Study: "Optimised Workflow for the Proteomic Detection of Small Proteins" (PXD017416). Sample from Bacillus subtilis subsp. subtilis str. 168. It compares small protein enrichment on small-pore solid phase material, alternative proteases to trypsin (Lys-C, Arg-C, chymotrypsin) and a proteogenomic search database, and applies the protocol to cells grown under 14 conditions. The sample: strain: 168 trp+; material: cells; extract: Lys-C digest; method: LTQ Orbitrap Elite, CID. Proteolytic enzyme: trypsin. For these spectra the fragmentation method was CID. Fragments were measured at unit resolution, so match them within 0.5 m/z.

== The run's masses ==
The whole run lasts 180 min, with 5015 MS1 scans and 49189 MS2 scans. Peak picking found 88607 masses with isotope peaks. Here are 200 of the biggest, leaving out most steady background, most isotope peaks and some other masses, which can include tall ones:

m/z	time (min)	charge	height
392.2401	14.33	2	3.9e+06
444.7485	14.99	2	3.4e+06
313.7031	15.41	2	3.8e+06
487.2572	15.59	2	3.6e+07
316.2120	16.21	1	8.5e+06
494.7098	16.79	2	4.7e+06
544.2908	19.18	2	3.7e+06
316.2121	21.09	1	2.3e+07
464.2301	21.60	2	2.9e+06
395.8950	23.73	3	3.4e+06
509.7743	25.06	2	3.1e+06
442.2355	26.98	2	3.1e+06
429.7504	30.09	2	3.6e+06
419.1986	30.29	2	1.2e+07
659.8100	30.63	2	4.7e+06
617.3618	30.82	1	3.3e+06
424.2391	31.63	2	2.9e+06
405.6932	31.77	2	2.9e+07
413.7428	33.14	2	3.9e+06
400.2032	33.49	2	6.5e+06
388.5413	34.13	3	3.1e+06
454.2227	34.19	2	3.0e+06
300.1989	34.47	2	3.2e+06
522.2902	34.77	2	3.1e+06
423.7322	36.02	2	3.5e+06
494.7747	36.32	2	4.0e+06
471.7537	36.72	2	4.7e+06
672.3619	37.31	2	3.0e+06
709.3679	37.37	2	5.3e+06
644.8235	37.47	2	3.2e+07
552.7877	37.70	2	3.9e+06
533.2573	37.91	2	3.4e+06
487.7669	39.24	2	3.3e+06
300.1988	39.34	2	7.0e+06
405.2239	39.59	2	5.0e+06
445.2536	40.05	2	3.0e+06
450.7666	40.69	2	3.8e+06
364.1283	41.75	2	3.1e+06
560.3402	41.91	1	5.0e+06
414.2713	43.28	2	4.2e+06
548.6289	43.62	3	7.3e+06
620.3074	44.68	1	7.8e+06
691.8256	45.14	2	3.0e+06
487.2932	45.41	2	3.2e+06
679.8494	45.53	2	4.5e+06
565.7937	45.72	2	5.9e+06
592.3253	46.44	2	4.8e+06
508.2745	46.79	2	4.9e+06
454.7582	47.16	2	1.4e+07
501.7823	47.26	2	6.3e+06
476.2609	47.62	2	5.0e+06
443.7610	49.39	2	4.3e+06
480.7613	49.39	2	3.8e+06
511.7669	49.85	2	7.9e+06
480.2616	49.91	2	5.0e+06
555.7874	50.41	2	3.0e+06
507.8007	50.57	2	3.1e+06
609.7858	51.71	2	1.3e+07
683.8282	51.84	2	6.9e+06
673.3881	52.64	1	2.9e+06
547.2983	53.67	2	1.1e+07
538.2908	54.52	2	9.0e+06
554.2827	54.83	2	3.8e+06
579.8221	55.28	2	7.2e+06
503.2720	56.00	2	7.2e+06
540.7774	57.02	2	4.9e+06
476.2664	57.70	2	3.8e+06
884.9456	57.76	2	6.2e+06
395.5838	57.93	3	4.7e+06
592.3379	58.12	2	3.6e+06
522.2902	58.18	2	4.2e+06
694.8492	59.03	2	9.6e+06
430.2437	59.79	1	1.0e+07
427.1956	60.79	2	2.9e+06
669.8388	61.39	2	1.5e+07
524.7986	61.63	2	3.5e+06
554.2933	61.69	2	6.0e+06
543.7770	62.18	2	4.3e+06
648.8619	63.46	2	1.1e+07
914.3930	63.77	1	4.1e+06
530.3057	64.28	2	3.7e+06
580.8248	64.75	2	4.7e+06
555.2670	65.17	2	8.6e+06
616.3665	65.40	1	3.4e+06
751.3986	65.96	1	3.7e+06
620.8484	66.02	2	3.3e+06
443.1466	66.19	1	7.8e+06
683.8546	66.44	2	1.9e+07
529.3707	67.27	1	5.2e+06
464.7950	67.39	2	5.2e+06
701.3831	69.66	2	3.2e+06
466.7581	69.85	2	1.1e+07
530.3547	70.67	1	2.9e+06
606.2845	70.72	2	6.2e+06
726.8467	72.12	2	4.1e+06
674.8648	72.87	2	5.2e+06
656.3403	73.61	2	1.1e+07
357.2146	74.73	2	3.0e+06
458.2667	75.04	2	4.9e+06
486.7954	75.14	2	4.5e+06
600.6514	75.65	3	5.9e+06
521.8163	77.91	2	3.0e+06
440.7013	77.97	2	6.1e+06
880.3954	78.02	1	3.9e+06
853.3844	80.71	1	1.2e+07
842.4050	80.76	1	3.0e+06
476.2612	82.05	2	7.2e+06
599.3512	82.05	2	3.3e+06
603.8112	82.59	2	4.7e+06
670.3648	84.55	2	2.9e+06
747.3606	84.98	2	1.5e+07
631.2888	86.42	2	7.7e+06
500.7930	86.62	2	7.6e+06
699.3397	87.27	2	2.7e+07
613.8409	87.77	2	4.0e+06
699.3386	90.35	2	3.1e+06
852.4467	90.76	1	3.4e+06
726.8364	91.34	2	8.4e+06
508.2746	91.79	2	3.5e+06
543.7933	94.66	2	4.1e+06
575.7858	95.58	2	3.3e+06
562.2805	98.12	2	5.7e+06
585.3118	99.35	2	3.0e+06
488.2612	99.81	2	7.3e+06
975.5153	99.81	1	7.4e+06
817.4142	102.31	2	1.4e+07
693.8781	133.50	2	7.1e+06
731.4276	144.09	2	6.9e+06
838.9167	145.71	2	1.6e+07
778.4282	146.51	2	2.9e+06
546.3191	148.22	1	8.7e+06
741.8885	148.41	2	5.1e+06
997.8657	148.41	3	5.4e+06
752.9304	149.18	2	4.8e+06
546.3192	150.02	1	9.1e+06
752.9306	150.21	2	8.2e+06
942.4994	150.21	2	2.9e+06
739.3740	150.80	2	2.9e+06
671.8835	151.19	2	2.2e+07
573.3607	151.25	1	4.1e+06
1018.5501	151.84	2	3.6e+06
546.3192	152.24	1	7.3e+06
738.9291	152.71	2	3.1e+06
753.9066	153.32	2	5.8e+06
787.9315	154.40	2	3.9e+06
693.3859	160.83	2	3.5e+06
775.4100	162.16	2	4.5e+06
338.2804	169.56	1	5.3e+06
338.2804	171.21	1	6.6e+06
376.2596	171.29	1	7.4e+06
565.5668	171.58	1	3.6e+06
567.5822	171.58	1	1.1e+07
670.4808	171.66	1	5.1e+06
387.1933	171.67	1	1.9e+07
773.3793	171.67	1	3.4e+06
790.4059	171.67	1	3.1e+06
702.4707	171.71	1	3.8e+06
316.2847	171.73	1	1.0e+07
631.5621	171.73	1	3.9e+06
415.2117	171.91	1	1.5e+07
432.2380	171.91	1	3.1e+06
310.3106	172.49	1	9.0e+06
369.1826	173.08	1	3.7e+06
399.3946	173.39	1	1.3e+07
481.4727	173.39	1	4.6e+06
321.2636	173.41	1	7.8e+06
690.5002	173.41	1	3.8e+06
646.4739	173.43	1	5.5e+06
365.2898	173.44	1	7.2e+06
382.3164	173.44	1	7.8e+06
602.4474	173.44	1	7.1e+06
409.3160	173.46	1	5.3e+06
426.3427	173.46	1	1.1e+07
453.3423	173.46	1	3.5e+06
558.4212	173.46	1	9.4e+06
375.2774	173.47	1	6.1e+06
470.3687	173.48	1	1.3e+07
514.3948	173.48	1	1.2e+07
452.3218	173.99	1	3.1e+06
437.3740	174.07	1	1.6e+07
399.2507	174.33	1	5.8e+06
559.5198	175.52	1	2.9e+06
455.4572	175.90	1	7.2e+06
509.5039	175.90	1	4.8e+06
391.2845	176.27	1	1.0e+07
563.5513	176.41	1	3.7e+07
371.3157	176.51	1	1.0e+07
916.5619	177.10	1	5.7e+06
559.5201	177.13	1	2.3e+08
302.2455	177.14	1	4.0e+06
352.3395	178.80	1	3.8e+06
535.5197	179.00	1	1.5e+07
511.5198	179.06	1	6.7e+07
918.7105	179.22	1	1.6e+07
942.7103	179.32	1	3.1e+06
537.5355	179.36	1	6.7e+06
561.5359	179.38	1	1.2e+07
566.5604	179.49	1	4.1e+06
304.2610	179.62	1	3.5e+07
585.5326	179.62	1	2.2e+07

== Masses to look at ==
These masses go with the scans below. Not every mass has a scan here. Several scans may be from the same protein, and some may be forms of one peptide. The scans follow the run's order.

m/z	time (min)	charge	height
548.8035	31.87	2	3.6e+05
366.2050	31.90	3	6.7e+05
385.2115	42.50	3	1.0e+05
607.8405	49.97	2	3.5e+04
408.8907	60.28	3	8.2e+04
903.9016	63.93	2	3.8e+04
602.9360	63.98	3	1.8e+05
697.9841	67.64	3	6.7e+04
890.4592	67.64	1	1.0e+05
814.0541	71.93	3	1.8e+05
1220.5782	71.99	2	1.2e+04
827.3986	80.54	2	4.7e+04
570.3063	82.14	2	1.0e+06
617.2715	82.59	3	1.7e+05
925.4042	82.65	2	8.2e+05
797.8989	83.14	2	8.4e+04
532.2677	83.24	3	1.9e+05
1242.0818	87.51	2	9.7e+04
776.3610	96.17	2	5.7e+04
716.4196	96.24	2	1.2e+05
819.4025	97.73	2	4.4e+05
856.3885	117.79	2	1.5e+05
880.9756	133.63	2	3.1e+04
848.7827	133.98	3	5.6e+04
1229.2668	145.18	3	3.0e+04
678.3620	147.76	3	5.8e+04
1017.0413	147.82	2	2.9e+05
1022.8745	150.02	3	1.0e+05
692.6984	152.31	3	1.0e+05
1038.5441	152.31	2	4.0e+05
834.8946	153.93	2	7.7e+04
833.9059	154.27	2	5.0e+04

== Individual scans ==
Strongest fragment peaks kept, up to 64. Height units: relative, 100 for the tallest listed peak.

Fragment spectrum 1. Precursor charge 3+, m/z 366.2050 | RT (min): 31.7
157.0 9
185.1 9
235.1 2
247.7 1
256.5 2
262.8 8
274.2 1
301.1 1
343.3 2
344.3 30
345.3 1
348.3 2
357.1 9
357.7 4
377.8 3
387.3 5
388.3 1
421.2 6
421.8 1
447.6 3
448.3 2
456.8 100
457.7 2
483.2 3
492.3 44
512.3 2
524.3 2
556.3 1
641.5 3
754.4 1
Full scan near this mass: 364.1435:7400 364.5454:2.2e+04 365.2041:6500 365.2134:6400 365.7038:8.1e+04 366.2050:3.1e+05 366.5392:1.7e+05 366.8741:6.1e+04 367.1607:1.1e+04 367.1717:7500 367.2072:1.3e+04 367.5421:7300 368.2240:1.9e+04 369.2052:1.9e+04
Candidate: LAASLEEHVK
Reliability: secure, 99%
Peaks accounted for:
| m/z | ion |
|---|---|
| 456.8 | y8^2 |
| 492.3 | y9^2 |
| 185.1 | b2 |
| 157.0 | a2 |
| 421.2 | y7^2 |
| 357.7 | b7^2 |
| 377.8 | y6^2 |
| 641.5 | y5 |
| 512.3 | y4 |

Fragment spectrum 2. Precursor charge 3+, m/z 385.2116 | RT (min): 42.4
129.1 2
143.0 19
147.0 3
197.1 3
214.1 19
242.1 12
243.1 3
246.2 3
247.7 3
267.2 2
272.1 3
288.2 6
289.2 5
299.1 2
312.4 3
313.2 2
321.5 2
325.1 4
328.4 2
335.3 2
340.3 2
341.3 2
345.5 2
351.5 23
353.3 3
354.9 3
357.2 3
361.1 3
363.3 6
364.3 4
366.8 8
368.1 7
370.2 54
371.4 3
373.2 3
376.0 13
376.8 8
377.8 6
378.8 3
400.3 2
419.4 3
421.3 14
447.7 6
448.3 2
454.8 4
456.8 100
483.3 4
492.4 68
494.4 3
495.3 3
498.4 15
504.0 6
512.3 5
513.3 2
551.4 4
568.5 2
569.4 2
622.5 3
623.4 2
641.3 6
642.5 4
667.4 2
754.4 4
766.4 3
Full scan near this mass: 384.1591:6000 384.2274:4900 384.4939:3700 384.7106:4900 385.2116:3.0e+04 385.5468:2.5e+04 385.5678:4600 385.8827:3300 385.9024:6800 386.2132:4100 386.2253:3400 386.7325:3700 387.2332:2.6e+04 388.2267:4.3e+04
Relative to scan 1, the neutral mass is about 57.02 Da heavier. The peaks in common include that scan's y4, y5, y7^2, y8^2 and y9^2. Shifted by that mass: that scan's b2 to 242.1.
Candidate: [Carbamidomethyl]-LAASLEEHVK
Reliability: probable, 85%
Peaks accounted for:
| m/z | ion |
|---|---|
| 456.8 | y8^2 |
| 492.4 | y9^2 |
| 143.0 | a1 |
| 214.1 | a2 |
| 421.3 | y7^2 |
| 242.1 | b2 |
| 641.3 | y5 |
| 512.3 | y4 |
| 754.4 | y6 |
| 246.2 | y2 |
| 147.0 | y1 |
| 400.3 | b4 |

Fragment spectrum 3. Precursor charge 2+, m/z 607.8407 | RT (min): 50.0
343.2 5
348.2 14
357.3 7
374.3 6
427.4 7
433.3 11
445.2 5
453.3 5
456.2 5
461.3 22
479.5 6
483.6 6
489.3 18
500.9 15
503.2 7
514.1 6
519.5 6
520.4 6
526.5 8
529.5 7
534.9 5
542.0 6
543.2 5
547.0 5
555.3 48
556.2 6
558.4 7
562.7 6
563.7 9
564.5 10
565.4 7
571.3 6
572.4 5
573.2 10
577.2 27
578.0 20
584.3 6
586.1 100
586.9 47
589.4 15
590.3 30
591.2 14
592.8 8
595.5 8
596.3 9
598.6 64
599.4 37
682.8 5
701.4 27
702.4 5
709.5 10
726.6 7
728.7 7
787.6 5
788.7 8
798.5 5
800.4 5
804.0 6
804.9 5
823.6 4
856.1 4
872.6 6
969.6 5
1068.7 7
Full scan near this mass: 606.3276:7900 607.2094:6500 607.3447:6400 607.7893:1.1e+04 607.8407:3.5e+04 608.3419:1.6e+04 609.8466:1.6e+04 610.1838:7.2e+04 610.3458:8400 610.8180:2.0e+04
Candidate: VDQK[Carbamyl]VIDQVK
Reliability: probable, 90%
Peaks accounted for:
| m/z | ion |
|---|---|
| 598.6 | precursor-18^2 |
| 701.4 | y6 |
| 489.3 | y4 |
| 500.9 | y8^2 |
| 709.5 | b6-17 |
| 596.3 | b5-17 |
| 595.5 | b5-18 |
| 357.3 | y3-17 |
| 1068.7 | b9 |
| 726.6 | b6 |
| 374.3 | y3 |
| 584.3 | y5-18 |
| 872.6 | y7 |
| 702.4 | y6+i |
| 343.2 | b3 |
| 969.6 | b8 |
| 823.6 | b7-18 |

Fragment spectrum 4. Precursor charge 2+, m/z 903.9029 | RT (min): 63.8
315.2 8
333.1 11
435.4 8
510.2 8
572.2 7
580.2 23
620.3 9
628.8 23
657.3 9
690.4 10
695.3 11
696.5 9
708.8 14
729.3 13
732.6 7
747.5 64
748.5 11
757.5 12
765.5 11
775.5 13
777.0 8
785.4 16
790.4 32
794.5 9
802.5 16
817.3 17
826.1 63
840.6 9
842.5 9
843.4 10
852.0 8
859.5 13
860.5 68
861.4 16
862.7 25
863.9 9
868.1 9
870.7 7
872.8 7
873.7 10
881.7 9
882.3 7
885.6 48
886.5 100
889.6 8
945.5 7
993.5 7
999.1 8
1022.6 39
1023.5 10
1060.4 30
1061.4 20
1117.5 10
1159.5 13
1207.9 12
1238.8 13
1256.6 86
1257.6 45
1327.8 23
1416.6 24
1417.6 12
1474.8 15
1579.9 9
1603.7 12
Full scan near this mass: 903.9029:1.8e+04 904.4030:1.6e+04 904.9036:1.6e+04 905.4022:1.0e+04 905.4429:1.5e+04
Candidate: GVAYC[Carbamidomethyl]PHC[Carbamidomethyl]DGPLFEGK
Reliability: secure, 99%
Peaks accounted for:
| m/z | ion |
|---|---|
| 1256.6 | y11 |
| 747.5 | y7 |
| 826.1 | y14^2 |
| 1257.6 | y11+i |
| 1022.6 | y9 |
| 790.4 | y13^2 |
| 1060.4 | b9 |
| 862.7 | y8 |
| 1416.6 | y12 |
| 628.8 | y11^2 |
| 580.2 | y10^2 |
| 1327.8 | b12 |
| 1061.4 | b9+i |
| 802.5 | b14^2 |
| 785.4 | b7 |
| 1474.8 | b13 |
| 708.8 | y12^2 |
| 1159.5 | y10 |
| 1603.7 | b14 |
| 1417.6 | y12+i |
| 757.5 | a7 |
| 333.1 | y3 |
| 748.5 | y7+i |
| 1023.5 | y9+i |
| 690.4 | y6 |
| 1117.5 | b10 |
| 1579.9 | y13 |
| 620.3 | a6 |
| 315.2 | y3-18 |
| 945.5 | b8 |

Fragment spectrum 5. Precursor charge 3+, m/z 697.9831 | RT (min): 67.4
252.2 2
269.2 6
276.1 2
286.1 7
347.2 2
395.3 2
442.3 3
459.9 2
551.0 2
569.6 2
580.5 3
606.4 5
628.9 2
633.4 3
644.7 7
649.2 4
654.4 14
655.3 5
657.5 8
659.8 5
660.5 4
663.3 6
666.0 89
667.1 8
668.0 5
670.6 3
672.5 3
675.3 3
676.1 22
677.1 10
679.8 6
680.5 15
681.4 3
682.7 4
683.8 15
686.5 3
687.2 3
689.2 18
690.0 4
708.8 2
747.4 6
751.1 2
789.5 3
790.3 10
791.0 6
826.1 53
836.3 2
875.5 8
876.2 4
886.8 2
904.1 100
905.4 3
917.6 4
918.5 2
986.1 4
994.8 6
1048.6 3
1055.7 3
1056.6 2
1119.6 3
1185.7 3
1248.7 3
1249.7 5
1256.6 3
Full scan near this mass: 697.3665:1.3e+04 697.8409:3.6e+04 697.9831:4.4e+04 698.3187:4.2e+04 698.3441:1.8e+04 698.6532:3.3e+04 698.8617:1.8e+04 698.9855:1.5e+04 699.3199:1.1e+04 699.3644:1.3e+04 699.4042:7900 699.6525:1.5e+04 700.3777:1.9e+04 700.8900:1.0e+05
Against scan 4, the neutral mass is about 285.14 Da heavier. Recurring here: that scan's y7, y10^2, y11, y11^2, y13^2 and y14^2.
Candidate: [Carbamyl]-NKGVAYC[Carbamidomethyl]PHC[Carbamidomethyl]DGPLFEGK
Reliability: favoured, 65%
Other possibilities: NK[Carbamyl]GVAYC[Carbamidomethyl]PHC[Carbamidomethyl]DGPLFEGK [outside chance, 25%]
Peaks accounted for (top candidate):
| m/z | ion |
|---|---|
| 904.1 | y16^2 |
| 826.1 | y14^2 |
| 676.1 | b6 |
| 677.1 | b6+i |
| 790.3 | y13^2 |
| 875.5 | y15^2 |
| 286.1 | b2 |
| 269.2 | b2-17 |
| 747.4 | y7 |
| 442.3 | b4 |
| 580.5 | y10^2 |
| 1256.6 | y11 |
| 628.9 | y11^2 |
| 836.3 | b7 |

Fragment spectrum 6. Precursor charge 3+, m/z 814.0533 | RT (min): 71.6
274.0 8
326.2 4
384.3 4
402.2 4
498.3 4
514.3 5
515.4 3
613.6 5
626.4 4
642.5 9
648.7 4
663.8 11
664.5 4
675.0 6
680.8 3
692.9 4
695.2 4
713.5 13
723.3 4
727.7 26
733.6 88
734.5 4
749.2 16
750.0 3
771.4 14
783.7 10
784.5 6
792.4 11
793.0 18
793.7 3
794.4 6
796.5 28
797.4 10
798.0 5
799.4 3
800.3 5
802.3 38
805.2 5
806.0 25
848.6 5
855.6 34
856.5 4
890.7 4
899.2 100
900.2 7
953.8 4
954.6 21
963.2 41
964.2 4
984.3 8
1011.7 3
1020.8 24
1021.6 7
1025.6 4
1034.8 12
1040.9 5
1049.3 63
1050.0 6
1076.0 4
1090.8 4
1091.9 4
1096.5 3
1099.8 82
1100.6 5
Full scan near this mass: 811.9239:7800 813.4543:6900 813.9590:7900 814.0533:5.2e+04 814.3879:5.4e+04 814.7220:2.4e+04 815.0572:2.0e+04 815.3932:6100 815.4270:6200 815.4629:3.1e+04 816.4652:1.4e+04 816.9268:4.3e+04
Candidate: EITGDQSVNGITYVDRETGEEK
Reliability: secure, 99%
Peaks accounted for:
| m/z | ion |
|---|---|
| 899.2 | y16^2 |
| 733.6 | y20^3 |
| 1099.8 | y20^2 |
| 1049.3 | y19^2 |
| 963.2 | y17^2 or y8 |
| 855.6 | y15^2 |
| 806.0 | y14^2 |
| 1020.8 | y18^2 |
| 749.2 | y13^2 |
| 771.4 | y21^3 |
| 663.8 | y11^2 |
| 642.5 | y17^3 |
| 848.6 | y7 |
| 326.2 | b3-18 |
| 626.4 | b6-18 |
| 498.3 | b5-18 |

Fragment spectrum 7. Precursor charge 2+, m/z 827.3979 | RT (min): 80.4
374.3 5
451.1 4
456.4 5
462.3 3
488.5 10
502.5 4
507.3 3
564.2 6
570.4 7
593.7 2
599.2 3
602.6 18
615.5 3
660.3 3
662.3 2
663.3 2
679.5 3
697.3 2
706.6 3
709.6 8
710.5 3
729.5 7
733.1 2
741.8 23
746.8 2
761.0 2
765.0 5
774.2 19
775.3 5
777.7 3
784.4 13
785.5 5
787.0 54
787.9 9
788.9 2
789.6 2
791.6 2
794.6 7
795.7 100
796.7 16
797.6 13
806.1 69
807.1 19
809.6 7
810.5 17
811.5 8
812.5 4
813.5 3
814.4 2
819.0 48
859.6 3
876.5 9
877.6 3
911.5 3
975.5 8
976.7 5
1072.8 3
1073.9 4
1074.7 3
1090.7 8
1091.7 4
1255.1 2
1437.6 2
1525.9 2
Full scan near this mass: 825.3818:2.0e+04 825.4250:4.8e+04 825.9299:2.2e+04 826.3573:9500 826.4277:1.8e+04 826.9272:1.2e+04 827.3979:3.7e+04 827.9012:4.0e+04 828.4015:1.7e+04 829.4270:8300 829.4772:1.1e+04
Candidate: [Carbamyl]-EYDIDVM[Oxidation]NLQRAK
Reliability: probable, 85%
Peaks accounted for:
| m/z | ion |
|---|---|
| 741.8 | y12^2 |
| 602.6 | y10^2 |
| 488.5 | y8^2 |
| 876.5 | y7 |
| 975.5 | y8 |
| 729.5 | y6 |
| 564.2 | b4 |
| 374.3 | y3 |
| 976.7 | y8+i |
| 451.1 | b3 |
| 877.6 | y7+i |
| 615.5 | y5 |
| 662.3 | b5-17 |

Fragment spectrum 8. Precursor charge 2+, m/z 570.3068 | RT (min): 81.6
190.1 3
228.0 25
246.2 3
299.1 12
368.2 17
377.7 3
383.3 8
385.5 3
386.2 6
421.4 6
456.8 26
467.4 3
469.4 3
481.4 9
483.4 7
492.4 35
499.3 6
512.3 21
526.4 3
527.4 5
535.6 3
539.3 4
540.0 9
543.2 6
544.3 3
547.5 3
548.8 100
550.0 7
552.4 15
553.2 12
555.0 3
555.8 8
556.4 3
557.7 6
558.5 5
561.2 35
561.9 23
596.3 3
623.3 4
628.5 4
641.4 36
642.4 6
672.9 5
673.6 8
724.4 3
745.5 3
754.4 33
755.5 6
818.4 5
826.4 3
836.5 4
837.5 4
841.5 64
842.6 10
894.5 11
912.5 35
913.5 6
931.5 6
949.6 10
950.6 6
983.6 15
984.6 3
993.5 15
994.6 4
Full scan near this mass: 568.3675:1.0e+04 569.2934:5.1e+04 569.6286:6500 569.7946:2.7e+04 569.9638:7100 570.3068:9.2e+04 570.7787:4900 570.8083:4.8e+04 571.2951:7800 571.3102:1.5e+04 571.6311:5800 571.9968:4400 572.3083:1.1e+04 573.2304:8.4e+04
Relative to scan 2, the neutral mass is about 14.01 Da lighter. Recurring here: that scan's y2, y4, y5, y6, y8^2 and y9^2. Moved by the same mass: that scan's b2 to 228.0, b4 to 386.2.
Candidate: [Carbamyl]-LAASLEEHVK
Reliability: probable, 85%
Peaks accounted for:
| m/z | ion |
|---|---|
| 841.5 | y7 |
| 641.4 | y5 |
| 492.4 | y9^2 |
| 912.5 | y8 |
| 561.2 | precursor-18^2 |
| 754.4 | y6 |
| 456.8 | y8^2 |
| 228.0 | b2 |
| 512.3 | y4 |
| 368.2 | b4-18 |
| 993.5 | b9 |
| 983.6 | y9 |
| 299.1 | b3 |
| 894.5 | b8 |
| 842.6 | y7+i |
| 481.4 | b5-18 |
| 383.3 | y3 |
| 642.4 | y5+i |
| 499.3 | b5 |
| 386.2 | b4 |
| 755.5 | y6+i |
| 913.5 | y8+i |
| 994.6 | b9+i |
| 623.3 | y5-18 |
| 246.2 | y2 |
| 984.6 | y9+i |
| 377.7 | y6^2 |

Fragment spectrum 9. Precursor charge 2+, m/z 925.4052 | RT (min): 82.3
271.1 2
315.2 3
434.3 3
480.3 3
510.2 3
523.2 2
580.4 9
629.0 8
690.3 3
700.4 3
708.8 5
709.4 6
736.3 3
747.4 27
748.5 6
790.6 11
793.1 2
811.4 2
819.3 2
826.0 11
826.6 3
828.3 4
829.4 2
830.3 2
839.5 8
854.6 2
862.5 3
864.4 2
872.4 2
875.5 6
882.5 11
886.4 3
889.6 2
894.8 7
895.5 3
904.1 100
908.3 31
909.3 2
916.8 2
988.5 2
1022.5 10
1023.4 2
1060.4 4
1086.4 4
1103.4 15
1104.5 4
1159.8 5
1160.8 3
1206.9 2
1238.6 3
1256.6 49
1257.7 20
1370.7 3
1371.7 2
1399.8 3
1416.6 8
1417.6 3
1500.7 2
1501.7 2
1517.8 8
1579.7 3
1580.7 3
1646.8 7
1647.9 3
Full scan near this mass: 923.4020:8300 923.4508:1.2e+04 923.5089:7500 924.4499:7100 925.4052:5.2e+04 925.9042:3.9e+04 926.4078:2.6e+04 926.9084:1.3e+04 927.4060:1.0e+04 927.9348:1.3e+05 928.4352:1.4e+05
Compared with scan 4, this peptide measures about 43.00 Da heavier. Recurring here: that scan's y10^2, y11, y11^2, y12, y12^2, y13, y13^2 and y14^2. Moved by the same mass: that scan's b7 to 828.3, b8 to 988.5, b9 to 1103.4, b12 to 1370.7, b13 to 1517.8.
Candidate: [Carbamyl]-GVAYC[Carbamidomethyl]PHC[Carbamidomethyl]DGPLFEGK
Reliability: probable, 85%
Peaks accounted for:
| m/z | ion |
|---|---|
| 1256.6 | y11 |
| 747.4 | y7 |
| 1257.7 | y11+i |
| 1103.4 | b9 |
| 790.6 | y13^2 |
| 826.0 | y14^2 |
| 1022.5 | y9 |
| 580.4 | y10^2 |
| 629.0 | y11^2 |
| 1416.6 | y12 |
| 1517.8 | b13 |
| 1646.8 | b14 |
| 875.5 | y15^2 |
| 748.5 | y7+i |
| 708.8 | y12^2 |
| 828.3 | b7 |
| 1104.5 | b9+i |
| 1238.6 | y11-18 |
| 862.5 | y8 |
| 690.3 | y6 |
| 434.3 | b4 |
| 1370.7 | b12 |
| 1579.7 | y13 |
| 1647.9 | b14+i |
| 1417.6 | y12+i |
| 315.2 | y3-18 |
| 1580.7 | y13+i |
| 480.3 | y4 |
| 271.1 | b3 |
| 1371.7 | b12+i |
| 1023.4 | y9+i |
| 829.4 | b7+i |
| 988.5 | b8 |

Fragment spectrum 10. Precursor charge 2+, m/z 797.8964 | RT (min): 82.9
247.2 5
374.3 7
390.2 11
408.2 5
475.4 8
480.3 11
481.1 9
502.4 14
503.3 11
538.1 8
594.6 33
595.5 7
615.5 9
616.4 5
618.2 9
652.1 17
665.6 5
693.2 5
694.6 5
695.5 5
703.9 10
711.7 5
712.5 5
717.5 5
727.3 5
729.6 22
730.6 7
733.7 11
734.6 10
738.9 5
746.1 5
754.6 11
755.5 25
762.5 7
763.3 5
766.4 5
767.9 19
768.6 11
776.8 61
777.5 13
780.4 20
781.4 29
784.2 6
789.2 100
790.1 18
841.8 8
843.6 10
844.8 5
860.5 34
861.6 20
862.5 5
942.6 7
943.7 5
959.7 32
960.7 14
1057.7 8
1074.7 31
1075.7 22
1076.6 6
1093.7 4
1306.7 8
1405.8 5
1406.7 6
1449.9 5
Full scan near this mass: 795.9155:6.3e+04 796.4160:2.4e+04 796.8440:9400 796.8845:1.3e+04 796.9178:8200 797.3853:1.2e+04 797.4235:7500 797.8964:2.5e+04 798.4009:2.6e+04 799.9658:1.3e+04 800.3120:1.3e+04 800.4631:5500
Compared with scan 7, this peptide measures about 59.00 Da lighter. Shared peaks include scan 7's y3, y5 and y6.
Candidate: EYDIDVMNLQRAK
Reliability: secure, 99%
Peaks accounted for:
| m/z | ion |
|---|---|
| 789.2 | precursor-18^2 |
| 860.5 | y7 |
| 594.6 | y10^2 |
| 959.7 | y8 |
| 1074.7 | y9 |
| 1075.7 | y9+i |
| 729.6 | y6 |
| 861.6 | y7+i |
| 652.1 | y11^2 |
| 502.4 | y4 |
| 960.7 | y8+i |
| 733.7 | y12^2 |
| 480.3 | y8^2 |
| 390.2 | b3-18 |
| 843.6 | y7-17 |
| 615.5 | y5 |
| 618.2 | b5-18 |
| 538.1 | y9^2 |
| 1057.7 | y9-17 |
| 730.6 | y6+i |
| 374.3 | y3 |
| 942.6 | y8-17 |
| 844.8 | y7-17+i |
| 717.5 | b6-18 |
| 408.2 | b3 |
| 616.4 | y5+i |
| 943.7 | y8-17+i |
| 1093.7 | b9 |

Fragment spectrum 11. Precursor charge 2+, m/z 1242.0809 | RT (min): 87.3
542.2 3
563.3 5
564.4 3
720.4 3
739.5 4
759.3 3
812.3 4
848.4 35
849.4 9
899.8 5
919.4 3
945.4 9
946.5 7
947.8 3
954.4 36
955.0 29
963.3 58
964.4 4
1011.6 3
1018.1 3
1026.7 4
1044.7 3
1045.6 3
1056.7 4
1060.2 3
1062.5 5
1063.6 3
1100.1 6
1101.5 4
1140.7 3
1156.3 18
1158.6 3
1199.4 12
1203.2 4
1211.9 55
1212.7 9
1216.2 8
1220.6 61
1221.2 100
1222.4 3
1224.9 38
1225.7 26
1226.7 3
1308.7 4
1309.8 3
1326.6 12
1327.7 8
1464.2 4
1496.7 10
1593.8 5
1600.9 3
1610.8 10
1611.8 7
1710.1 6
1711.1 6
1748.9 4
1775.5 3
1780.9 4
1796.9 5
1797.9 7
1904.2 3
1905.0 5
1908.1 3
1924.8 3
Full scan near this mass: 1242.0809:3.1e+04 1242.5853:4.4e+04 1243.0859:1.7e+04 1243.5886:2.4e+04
Candidate: [Carbamyl]-EITGDQSVNGITYVDRETGEEK
Reliability: favoured, 80%
Peaks accounted for:
| m/z | ion |
|---|---|
| 963.3 | y8 |
| 848.4 | y7 |
| 1156.3 | y21^2 |
| 1326.6 | y11 |
| 1496.7 | y13 |
| 1610.8 | y14 |
| 849.4 | y7+i |
| 945.4 | y8-18 |
| 1327.7 | y11+i |
| 1611.8 | y14+i |
| 1797.9 | y16+i |
| 1593.8 | y14-17 |
| 1796.9 | y16 |
| 1062.5 | y9 |
| 563.3 | y5 |
| 964.4 | y8+i |
| 1308.7 | y11-18 |
| 1309.8 | y11-18+i |
| 1908.1 | y17-17 |
| 1063.6 | y9+i |
| 720.4 | y12^2 |

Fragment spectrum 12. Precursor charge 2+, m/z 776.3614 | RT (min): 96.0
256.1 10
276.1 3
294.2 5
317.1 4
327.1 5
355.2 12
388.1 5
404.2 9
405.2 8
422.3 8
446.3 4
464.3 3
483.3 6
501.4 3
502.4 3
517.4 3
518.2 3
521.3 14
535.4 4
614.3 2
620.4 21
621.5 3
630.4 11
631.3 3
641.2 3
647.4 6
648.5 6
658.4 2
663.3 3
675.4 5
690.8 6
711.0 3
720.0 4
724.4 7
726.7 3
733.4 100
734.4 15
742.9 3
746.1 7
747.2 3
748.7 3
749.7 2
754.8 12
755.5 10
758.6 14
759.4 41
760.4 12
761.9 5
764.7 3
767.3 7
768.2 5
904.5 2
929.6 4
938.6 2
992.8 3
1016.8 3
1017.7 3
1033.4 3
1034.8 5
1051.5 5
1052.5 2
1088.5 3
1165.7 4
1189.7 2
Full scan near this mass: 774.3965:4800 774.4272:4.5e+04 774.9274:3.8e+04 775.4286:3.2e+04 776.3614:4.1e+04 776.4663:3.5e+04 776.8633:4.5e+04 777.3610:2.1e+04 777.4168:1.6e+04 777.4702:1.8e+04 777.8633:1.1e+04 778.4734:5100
Candidate: no confident match

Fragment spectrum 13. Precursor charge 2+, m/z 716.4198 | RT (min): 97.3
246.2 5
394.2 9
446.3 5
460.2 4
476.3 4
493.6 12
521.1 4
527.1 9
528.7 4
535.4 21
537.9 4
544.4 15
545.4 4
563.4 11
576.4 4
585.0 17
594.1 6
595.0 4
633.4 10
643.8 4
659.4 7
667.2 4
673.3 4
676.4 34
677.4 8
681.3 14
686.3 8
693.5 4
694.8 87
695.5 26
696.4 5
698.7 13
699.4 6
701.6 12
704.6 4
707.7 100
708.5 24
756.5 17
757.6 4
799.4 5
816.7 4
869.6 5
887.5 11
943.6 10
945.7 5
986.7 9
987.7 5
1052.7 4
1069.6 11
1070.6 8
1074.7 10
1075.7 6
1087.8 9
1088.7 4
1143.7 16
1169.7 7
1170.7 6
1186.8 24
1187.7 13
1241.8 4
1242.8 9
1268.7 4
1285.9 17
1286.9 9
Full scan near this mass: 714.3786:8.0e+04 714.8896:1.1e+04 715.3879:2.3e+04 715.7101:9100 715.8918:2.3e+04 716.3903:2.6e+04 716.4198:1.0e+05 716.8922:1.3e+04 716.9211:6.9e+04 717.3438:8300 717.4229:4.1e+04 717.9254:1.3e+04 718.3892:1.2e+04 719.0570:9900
Candidate: [Carbamyl]-RLYSLPNVTVVK
Reliability: favoured, 70%
Peaks accounted for:
| m/z | ion |
|---|---|
| 707.7 | precursor-18^2 |
| 676.4 | b5 |
| 1186.8 | b10 |
| 535.4 | a4 |
| 756.5 | y7 |
| 1285.9 | b11 |
| 544.4 | b9^2 |
| 1187.7 | b10+i |
| 563.4 | b4 |
| 1069.6 | b9-18 |
| 887.5 | b7 |
| 1286.9 | b11+i |
| 986.7 | b8 |
| 1087.8 | b9 |
| 677.4 | b5+i |
| 1169.7 | b10-17 |
| 1170.7 | b10-17+i |
| 446.3 | y4 |
| 246.2 | y2 |
| 987.7 | b8+i |
| 1268.7 | b11-17 |
| 757.6 | y7+i |
| 476.3 | b3 |
| 1088.7 | b9+i |

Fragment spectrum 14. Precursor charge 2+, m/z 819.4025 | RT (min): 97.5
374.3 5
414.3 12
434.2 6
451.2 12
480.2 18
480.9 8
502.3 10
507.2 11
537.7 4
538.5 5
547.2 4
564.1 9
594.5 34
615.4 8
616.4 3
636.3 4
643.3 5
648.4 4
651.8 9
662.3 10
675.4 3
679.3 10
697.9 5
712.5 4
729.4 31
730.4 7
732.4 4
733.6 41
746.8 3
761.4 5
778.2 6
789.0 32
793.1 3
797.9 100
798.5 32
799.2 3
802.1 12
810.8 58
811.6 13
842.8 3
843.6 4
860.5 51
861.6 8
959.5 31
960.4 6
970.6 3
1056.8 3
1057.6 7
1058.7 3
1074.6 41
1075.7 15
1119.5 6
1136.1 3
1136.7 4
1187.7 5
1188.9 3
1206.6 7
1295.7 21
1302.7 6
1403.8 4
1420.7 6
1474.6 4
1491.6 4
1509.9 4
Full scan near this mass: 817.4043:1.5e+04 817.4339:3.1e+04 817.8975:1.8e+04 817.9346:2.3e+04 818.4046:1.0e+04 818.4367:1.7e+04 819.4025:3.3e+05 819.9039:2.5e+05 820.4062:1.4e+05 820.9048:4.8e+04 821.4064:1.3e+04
Relative to scan 7, the neutral mass is about 15.99 Da lighter. Shared peaks include that scan's b3, b4, y3, y5 and y6. Moved by the same mass, divided by the ion's charge: that scan's y7 to 860.5, y8 to 959.5, y8^2 to 480.2, y10^2 to 594.5, y12^2 to 733.6.
Candidate: [Carbamyl]-EYDIDVMNLQRAK
Reliability: probable, 85%
Peaks accounted for:
| m/z | ion |
|---|---|
| 810.8 | precursor-18^2 |
| 860.5 | y7 |
| 733.6 | y12^2 |
| 1074.6 | y9 |
| 594.5 | y10^2 |
| 959.5 | y8 |
| 729.4 | y6 |
| 480.2 | y8^2 |
| 1075.7 | y9+i |
| 451.2 | b3 |
| 502.3 | y4 |
| 662.3 | b5-17 |
| 679.3 | b5 |
| 564.1 | b4 |
| 651.8 | y11^2 |
| 861.6 | y7+i |
| 615.4 | y5 |
| 1057.6 | y9-17 |
| 730.4 | y6+i |
| 1420.7 | b11 |
| 778.2 | b6 |
| 1119.5 | b9-17 |
| 960.4 | y8+i |
| 1302.7 | y11 |
| 1187.7 | y10 |
| 374.3 | y3 |
| 1491.6 | b12 |
| 843.6 | y7-17 |
| 1474.6 | b12-17 |
| 1403.8 | b11-17 |
| 1058.7 | y9-17+i |
| 616.4 | y5+i |
| 1188.9 | y10+i |

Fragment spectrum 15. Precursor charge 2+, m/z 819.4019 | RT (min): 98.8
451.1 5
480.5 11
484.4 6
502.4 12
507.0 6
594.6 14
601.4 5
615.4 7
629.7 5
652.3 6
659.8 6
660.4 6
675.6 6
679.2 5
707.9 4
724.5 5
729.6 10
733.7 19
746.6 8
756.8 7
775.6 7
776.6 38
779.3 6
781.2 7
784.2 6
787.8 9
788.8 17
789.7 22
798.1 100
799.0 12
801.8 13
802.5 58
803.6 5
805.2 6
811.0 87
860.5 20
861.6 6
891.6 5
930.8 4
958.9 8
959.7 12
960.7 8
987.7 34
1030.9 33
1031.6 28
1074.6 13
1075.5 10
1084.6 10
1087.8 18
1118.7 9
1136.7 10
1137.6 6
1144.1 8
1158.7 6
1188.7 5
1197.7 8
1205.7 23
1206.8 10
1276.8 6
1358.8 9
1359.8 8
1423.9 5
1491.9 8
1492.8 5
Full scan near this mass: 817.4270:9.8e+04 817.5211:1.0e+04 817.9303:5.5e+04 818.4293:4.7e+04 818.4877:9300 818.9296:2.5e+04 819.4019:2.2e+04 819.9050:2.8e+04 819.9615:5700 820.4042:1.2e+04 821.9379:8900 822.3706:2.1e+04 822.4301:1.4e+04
The same precursor as scan 14. Recurring here: scan 14's y5, y6, y7, y8, y8^2, y9, y10^2 and y12^2.
Candidate: [Carbamyl]-EYDIDVMNLQRAK
Reliability: probable, 85%
Peaks accounted for:
| m/z | ion |
|---|---|
| 860.5 | y7 |
| 733.7 | y12^2 |
| 594.6 | y10^2 |
| 1074.6 | y9 |
| 959.7 | y8 |
| 502.4 | y4 |
| 480.5 | y8^2 |
| 729.6 | y6 |
| 1075.5 | y9+i |
| 1136.7 | b9 |
| 1118.7 | b9-18 |
| 960.7 | y8+i |
| 1491.9 | b12 |
| 615.4 | y5 |
| 484.4 | y4-18 |
| 1137.6 | b9+i |
| 861.6 | y7+i |
| 451.1 | b3 |
| 679.2 | b5 |
| 1492.8 | b12+i |
| 891.6 | b7-18 |

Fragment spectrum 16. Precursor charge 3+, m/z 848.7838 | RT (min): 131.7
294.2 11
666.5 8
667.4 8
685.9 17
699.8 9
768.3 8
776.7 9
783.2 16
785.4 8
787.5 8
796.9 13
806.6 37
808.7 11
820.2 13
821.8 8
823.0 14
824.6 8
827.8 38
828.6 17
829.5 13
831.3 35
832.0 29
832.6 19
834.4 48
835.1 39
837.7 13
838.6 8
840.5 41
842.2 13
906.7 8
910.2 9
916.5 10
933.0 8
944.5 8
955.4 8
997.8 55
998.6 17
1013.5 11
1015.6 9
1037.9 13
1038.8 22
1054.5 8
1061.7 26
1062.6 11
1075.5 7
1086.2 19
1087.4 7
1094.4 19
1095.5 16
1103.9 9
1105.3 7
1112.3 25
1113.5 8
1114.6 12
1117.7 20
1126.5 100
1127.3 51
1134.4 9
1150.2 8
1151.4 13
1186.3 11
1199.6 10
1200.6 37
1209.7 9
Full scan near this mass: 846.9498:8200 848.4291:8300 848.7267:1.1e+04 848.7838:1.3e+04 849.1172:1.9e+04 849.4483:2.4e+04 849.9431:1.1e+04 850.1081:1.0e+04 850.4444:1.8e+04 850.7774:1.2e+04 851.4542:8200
Candidate: [Carbamyl]-TVILSTGARWRNVNVPGEQEFK
Reliability: favoured, 80%
Peaks accounted for:
| m/z | ion |
|---|---|
| 1126.5 | b20^2 |
| 997.8 | b18^2 |
| 834.4 | y7 |
| 1200.6 | y21^2 |
| 806.6 | b14^2 |
| 1061.7 | b19^2 |
| 1151.4 | y20^2 |
| 1037.9 | y18^2 |
| 294.2 | y2 |
| 916.5 | y8-17 |
| 1199.6 | b21^2 |
| 699.8 | b12^2 or y12-18^2 |
| 933.0 | b17^2 |
| 768.3 | b8-18 |
| 906.7 | y15-18^2 |

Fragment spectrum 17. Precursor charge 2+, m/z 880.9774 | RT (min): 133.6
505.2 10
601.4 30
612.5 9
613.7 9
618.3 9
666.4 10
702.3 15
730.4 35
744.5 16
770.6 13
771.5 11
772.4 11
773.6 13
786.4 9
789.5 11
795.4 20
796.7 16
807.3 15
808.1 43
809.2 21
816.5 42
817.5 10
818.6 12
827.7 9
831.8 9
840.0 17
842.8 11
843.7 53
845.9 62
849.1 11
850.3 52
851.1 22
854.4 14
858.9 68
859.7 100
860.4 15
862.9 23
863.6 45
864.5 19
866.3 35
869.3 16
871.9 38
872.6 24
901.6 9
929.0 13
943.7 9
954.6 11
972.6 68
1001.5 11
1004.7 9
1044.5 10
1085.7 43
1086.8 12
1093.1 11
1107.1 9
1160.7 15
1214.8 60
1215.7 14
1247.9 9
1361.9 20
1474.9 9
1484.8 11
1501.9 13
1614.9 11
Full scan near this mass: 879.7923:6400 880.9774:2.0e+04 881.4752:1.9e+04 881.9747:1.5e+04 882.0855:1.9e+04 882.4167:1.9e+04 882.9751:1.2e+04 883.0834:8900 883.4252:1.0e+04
Candidate: [Carbamyl]-KDLFELELENGAVLK
Reliability: favoured, 80%
Other possibilities: K[Carbamyl]DLFELELENGAVLK [outside chance, 5%]
Peaks accounted for (top candidate):
| m/z | ion |
|---|---|
| 972.6 | y9 |
| 1214.8 | y11 |
| 843.7 | y8 |
| 808.1 | b14^2 |
| 1085.7 | y10 |
| 871.9 | precursor-18^2 |
| 730.4 | y7 |
| 601.4 | y6 |
| 1361.9 | y12 |
| 1160.7 | b9 |
| 1215.7 | y11+i |
| 1501.9 | b13 |
| 1086.8 | y10+i |
| 954.6 | y9-18 |
| 789.5 | b6 |
| 1614.9 | b14 |
| 1484.8 | b13-17 |
| 1474.9 | y13 |
| 901.6 | b7-17 |

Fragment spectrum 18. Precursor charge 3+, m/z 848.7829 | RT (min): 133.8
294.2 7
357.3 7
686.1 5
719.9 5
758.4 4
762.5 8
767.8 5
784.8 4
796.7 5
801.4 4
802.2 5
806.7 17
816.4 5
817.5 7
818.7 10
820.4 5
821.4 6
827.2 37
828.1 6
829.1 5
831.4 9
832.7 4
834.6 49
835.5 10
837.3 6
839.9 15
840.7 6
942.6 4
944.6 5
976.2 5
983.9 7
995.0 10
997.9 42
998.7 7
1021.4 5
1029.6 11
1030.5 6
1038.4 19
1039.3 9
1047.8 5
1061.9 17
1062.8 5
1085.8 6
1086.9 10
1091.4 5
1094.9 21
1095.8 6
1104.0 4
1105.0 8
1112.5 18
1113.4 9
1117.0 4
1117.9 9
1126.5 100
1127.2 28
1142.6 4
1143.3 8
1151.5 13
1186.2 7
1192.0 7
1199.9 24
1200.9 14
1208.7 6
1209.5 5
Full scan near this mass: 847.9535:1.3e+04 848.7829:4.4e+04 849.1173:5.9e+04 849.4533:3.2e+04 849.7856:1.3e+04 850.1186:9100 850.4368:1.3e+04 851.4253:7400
Candidate: [Carbamyl]-TVILSTGARWRNVNVPGEQEFK
Reliability: probable, 85%
Peaks accounted for:
| m/z | ion |
|---|---|
| 1126.5 | b20^2 |
| 834.6 | y7 |
| 997.9 | b18^2 |
| 1199.9 | b21^2 |
| 1094.9 | y19^2 |
| 1038.4 | y18^2 |
| 1061.9 | b19^2 |
| 806.7 | b14^2 |
| 1151.5 | y20^2 |
| 995.0 | y17^2 |
| 835.5 | y7+i |
| 357.3 | b3 |
| 294.2 | y2 |
| 817.5 | y7-17 |
| 816.4 | y7-18 |
| 942.6 | b9 |

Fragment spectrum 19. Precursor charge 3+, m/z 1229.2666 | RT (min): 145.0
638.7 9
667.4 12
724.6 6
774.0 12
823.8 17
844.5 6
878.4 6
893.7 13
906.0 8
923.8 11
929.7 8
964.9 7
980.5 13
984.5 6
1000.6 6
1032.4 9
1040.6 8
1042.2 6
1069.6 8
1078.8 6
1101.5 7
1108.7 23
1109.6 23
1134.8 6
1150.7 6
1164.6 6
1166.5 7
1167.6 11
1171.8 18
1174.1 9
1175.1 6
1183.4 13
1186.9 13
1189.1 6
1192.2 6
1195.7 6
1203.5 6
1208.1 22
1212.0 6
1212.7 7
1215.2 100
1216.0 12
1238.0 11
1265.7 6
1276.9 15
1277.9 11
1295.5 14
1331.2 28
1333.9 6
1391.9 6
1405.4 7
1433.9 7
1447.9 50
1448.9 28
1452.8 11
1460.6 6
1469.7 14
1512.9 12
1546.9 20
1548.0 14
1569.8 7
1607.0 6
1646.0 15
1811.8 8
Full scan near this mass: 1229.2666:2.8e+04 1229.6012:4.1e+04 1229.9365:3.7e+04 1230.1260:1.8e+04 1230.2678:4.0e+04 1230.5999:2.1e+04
Candidate: no peptide assigned

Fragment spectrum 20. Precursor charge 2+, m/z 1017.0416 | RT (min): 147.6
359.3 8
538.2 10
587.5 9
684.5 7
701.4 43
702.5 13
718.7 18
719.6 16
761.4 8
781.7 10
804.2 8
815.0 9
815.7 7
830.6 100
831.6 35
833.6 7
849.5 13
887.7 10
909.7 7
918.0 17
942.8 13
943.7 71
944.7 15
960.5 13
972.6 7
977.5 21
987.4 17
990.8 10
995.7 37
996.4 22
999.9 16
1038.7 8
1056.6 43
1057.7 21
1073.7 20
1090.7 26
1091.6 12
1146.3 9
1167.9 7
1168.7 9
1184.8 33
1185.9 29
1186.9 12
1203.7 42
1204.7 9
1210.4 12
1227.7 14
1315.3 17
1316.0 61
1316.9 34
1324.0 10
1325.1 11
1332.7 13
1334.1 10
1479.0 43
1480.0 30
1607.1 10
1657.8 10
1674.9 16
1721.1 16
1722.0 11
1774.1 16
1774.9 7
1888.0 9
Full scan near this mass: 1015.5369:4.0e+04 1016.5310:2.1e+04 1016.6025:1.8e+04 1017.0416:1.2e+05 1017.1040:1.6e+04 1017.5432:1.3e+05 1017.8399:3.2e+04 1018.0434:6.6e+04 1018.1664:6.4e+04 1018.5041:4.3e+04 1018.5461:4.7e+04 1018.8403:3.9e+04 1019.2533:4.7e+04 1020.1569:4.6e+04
Candidate: AQLNQYMQLIENDIVLK
Reliability: secure, 99%
Peaks accounted for:
| m/z | ion |
|---|---|
| 830.6 | y7 |
| 943.7 | y8 |
| 1316.0 | y11 |
| 701.4 | y6 |
| 1056.6 | y9 |
| 1479.0 | y12 |
| 1203.7 | b10 |
| 831.6 | y7+i |
| 1316.9 | y11+i |
| 1184.8 | y10 |
| 1480.0 | y12+i |
| 1185.9 | y10+i |
| 1090.7 | b9 |
| 977.5 | b8 |
| 1057.7 | y9+i |
| 1073.7 | b9-17 |
| 718.7 | b6 |
| 1721.1 | y14 |
| 1774.1 | b15 |
| 1674.9 | b14 |
| 944.7 | y8+i |
| 849.5 | b7 |
| 702.5 | y6+i |
| 1332.7 | b11 |
| 960.5 | b8-17 |
| 1091.6 | b9+i |
| 1722.0 | y14+i |
| 1657.8 | b14-17 |
| 1607.1 | y13 |
| 538.2 | b5-17 |
| 1204.7 | b10+i |
| 587.5 | y5 |
| 359.3 | y3 |
| 804.2 | y13^2 |
| 1038.7 | y9-18 |
| 1167.9 | y10-17 |
| 684.5 | y6-17 |
| 972.6 | y16-18^2 |

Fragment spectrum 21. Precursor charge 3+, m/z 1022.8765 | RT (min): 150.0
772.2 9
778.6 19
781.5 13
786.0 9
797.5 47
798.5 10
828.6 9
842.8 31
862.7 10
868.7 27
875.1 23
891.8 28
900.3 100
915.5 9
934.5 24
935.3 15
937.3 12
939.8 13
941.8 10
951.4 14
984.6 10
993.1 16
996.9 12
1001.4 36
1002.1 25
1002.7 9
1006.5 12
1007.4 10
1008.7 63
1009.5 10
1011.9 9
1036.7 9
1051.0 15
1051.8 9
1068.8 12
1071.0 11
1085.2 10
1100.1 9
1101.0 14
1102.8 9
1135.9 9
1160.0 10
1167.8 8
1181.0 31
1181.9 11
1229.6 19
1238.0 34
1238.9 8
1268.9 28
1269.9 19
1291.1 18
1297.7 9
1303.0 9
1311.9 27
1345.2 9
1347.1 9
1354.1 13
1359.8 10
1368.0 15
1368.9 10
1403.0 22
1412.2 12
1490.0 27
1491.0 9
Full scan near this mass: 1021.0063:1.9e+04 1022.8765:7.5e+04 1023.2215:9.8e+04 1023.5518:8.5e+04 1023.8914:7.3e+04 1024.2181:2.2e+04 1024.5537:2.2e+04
Candidate: [Carbamyl]-GIRTGVVAERFGGQVLDTMSIENFISVK
Reliability: favoured, 70%
Peaks accounted for:
| m/z | ion |
|---|---|
| 900.3 | b17^2 |
| 797.5 | b8 |
| 1238.0 | b23^2 |
| 1181.0 | b22^2 |
| 842.8 | b16^2 |
| 1268.9 | y11 |
| 1269.9 | y11+i |
| 993.1 | y18^2 |
| 1368.0 | b25^2 |
| 1071.0 | y19^2 |
| 862.7 | y15^2 |
| 786.0 | b15^2 |
| 1135.9 | y20^2 |
| 1036.7 | y9 |
| 1167.8 | y10 |

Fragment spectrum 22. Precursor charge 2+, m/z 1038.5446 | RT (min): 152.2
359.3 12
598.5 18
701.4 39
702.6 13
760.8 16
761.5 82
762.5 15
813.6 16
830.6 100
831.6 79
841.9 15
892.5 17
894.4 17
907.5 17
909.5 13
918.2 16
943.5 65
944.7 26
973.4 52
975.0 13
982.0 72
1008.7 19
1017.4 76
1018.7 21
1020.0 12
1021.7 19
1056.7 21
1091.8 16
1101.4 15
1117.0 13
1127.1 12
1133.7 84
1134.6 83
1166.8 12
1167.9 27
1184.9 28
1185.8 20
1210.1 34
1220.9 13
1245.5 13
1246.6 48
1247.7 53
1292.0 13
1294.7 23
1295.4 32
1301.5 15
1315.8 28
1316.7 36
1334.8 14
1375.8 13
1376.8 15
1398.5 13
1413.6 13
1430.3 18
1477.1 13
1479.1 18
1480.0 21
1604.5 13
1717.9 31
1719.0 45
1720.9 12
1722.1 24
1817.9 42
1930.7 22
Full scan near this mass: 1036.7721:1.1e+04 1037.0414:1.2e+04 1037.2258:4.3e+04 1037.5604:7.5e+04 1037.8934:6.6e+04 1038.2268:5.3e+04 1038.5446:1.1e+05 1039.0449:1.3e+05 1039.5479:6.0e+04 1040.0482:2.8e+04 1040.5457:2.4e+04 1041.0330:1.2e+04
Against scan 20, the neutral mass is about 43.01 Da heavier. The peaks in common include scan 20's y3, y6, y7, y8, y9, y10, y11 and y14. Shifted by that mass: scan 20's b6 to 761.5, b7 to 892.5, b9 to 1133.7, b10 to 1246.6, b11 to 1375.8.
Candidate: [Carbamyl]-AQLNQYMQLIENDIVLK
Reliability: probable, 85%
Peaks accounted for:
| m/z | ion |
|---|---|
| 830.6 | y7 |
| 1133.7 | b9 |
| 761.5 | b6 |
| 943.5 | y8 |
| 1246.6 | b10 |
| 701.4 | y6 |
| 1717.9 | b14 |
| 1184.9 | y10 |
| 1315.8 | y11 |
| 944.7 | y8+i |
| 1056.7 | y9 |
| 1185.8 | y10+i |
| 598.5 | b5 |
| 892.5 | b7 |
| 813.6 | y7-17 |
| 762.5 | b6+i |
| 702.6 | y6+i |
| 1604.5 | b13 |
| 1375.8 | b11 |
| 359.3 | y3 |
| 1720.9 | y14 |
| 1166.8 | y10-18 |

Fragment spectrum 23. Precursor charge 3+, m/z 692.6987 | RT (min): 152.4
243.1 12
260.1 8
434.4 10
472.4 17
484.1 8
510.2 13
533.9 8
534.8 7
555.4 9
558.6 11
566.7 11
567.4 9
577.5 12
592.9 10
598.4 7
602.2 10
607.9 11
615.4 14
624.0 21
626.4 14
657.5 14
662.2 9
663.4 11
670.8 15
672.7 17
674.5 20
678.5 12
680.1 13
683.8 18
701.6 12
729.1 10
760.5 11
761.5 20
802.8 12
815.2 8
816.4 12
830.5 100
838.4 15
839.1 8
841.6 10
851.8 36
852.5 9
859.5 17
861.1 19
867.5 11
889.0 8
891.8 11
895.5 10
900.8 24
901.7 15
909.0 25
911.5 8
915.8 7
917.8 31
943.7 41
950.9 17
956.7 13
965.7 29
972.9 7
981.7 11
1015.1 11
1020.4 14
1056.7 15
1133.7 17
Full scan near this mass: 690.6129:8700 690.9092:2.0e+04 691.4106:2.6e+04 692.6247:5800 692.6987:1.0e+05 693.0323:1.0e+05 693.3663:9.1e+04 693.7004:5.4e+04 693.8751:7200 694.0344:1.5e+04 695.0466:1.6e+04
Same neutral mass as scan 22, in a different charge state and at about the same time. Recurring here: that scan's b5, b6, b9, y6, y7, y8 and y9.
Candidate: [Carbamyl]-AQLNQYMQLIENDIVLK
Reliability: favoured, 75%
Peaks accounted for:
| m/z | ion |
|---|---|
| 830.5 | y7 |
| 943.7 | y8 |
| 917.8 | y15^2 |
| 965.7 | b16^2 |
| 624.0 | b10^2 |
| 761.5 | b6 |
| 861.1 | y14^2 |
| 1133.7 | b9 |
| 472.4 | y4 or y8^2 |
| 859.5 | b14^2 |
| 1056.7 | y9 |
| 1020.4 | b8 |
| 956.7 | b16-18^2 |
| 243.1 | b2 |
| 701.6 | y6 |
| 802.8 | b13^2 |
| 981.7 | y16^2 |
| 592.9 | y10^2 |
| 567.4 | b9^2 |
| 260.1 | y2 |
| 598.4 | b5 |

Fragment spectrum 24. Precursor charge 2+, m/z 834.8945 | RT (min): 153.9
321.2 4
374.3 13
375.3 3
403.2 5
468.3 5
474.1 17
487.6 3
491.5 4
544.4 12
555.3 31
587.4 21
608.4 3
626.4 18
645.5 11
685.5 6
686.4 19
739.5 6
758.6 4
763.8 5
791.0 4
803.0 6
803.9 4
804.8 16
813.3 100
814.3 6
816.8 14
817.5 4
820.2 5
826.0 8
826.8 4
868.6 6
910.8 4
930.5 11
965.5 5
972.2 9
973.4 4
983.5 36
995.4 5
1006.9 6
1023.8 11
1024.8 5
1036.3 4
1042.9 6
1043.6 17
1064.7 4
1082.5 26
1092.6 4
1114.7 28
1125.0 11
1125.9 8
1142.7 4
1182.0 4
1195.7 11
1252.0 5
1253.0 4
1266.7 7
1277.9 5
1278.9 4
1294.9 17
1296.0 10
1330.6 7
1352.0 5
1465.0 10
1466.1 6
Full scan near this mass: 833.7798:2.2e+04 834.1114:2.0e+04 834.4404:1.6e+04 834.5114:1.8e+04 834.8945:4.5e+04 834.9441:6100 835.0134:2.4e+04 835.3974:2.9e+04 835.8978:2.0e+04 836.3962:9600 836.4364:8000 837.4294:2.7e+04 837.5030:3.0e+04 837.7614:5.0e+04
Candidate: [Carbamyl]-DMLALVDELASM[Oxidation]SSK
Reliability: probable, 90%
Peaks accounted for:
| m/z | ion |
|---|---|
| 983.5 | y9 |
| 555.3 | y5 |
| 1114.7 | b10 |
| 1082.5 | y10 |
| 587.4 | b5 |
| 686.4 | b6 |
| 626.4 | y6 |
| 474.1 | b4 |
| 1043.6 | b9 |
| 930.5 | b8 |
| 1195.7 | y11 |
| 826.0 | precursor-18^2 |
| 1266.7 | y12 |
| 1330.6 | b12-18 |
| 868.6 | y8 |
| 739.5 | y7 |
| 403.2 | b3 |
| 965.5 | y9-18 |
| 468.3 | y4 |
| 1064.7 | y10-18 |
| 321.2 | y3 |
| 608.4 | y6-18 |

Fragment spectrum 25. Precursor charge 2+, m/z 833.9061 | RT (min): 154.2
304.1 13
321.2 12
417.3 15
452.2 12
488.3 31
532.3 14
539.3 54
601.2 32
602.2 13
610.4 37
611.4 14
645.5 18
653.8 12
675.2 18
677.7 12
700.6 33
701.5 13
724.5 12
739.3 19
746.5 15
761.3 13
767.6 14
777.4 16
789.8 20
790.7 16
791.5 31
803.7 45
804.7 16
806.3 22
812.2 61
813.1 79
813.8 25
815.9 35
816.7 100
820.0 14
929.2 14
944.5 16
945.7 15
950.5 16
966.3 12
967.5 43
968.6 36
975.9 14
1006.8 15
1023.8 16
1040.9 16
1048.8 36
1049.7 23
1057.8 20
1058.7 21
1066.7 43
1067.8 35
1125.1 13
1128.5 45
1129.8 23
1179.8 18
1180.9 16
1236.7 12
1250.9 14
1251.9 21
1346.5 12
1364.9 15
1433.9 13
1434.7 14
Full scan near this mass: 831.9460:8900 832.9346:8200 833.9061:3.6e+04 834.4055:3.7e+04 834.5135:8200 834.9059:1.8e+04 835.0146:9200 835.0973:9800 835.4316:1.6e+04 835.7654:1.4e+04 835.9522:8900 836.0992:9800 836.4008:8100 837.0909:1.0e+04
Candidate: [Carbamidomethyl]-DMLALVDELASMSSK
Reliability: favoured, 75%
Peaks accounted for:
| m/z | ion |
|---|---|
| 539.3 | y5 |
| 1128.5 | b10 |
| 1066.7 | y10 |
| 967.5 | y9 |
| 610.4 | y6 |
| 1067.8 | y10+i |
| 700.6 | b6 |
| 601.2 | b5 |
| 488.3 | b4 |
| 1057.8 | b9 |
| 1179.8 | y11 |
| 1180.9 | y11+i |
| 944.5 | b8 |
| 950.5 | y9-17 |
| 417.3 | b3 |
| 1434.7 | b13+i |
| 611.4 | y6+i |
| 1250.9 | y12 |
| 1433.9 | b13 |
| 602.2 | b5+i |
| 701.5 | b6+i |
| 304.1 | b2 |
| 1346.5 | b12 |
| 321.2 | y3 |
| 452.2 | y4 |

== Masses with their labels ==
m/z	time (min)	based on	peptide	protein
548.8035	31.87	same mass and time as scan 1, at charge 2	LAASLEEHVK	ahpF
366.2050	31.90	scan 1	LAASLEEHVK	ahpF
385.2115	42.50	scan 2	[Carbamidomethyl]-LAASLEEHVK	ahpF
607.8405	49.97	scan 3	VDQK[Carbamyl]VIDQVK	ahpF
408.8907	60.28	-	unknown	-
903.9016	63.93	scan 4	GVAYC[Carbamidomethyl]PHC[Carbamidomethyl]DGPLFEGK	ahpF
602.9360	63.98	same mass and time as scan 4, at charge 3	GVAYC[Carbamidomethyl]PHC[Carbamidomethyl]DGPLFEGK	ahpF
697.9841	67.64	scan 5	[Carbamyl]-NKGVAYC[Carbamidomethyl]PHC[Carbamidomethyl]DGPLFEGK (site uncertain)	ahpF
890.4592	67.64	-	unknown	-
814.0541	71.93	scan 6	EITGDQSVNGITYVDRETGEEK	ahpF
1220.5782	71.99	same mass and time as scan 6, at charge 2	EITGDQSVNGITYVDRETGEEK	ahpF
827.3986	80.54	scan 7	[Carbamyl]-EYDIDVM[Oxidation]NLQRAK	ahpF
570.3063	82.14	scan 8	[Carbamyl]-LAASLEEHVK	ahpF
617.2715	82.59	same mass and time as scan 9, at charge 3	[Carbamyl]-GVAYC[Carbamidomethyl]PHC[Carbamidomethyl]DGPLFEGK	ahpF
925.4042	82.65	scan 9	[Carbamyl]-GVAYC[Carbamidomethyl]PHC[Carbamidomethyl]DGPLFEGK	ahpF
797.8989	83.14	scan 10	EYDIDVMNLQRAK	ahpF
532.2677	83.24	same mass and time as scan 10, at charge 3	EYDIDVMNLQRAK	ahpF
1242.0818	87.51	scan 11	[Carbamyl]-EITGDQSVNGITYVDRETGEEK (uncertain)	ahpF, if the peptide is right
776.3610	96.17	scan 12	unknown	-
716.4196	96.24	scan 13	[Carbamyl]-RLYSLPNVTVVK (uncertain)	ahpF, if the peptide is right
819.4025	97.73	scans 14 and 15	[Carbamyl]-EYDIDVMNLQRAK	ahpF
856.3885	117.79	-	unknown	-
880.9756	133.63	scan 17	[Carbamyl]-KDLFELELENGAVLK (site uncertain)	ahpF
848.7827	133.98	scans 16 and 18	[Carbamyl]-TVILSTGARWRNVNVPGEQEFK	ahpF
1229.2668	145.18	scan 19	unknown	-
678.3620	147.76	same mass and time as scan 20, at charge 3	AQLNQYMQLIENDIVLK	ahpF
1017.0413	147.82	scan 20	AQLNQYMQLIENDIVLK	ahpF
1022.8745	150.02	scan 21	[Carbamyl]-GIRTGVVAERFGGQVLDTMSIENFISVK (uncertain)	ahpF, if the peptide is right
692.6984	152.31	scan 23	[Carbamyl]-AQLNQYMQLIENDIVLK (uncertain)	ahpF, if the peptide is right
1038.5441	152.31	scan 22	[Carbamyl]-AQLNQYMQLIENDIVLK	ahpF
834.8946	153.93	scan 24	[Carbamyl]-DMLALVDELASM[Oxidation]SSK	ahpF
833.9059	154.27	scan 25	[Carbamidomethyl]-DMLALVDELASMSSK (uncertain)	ahpF, if the peptide is right

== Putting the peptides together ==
- Scans 1, 2, 3, 4, 5, 6, 7, 8, 9, 10, 14, 15, 17, 18, 20, 22 and 24: 10 peptides of NADH dehydrogenase (ahpF, P42974). These scans cover residues 9-25, 36-50, 103-112, 265-287, 292-306, 309-348 and 408-429 of its 509 residues. Scans 11, 13, 16, 21, 23 and 25 may belong here too.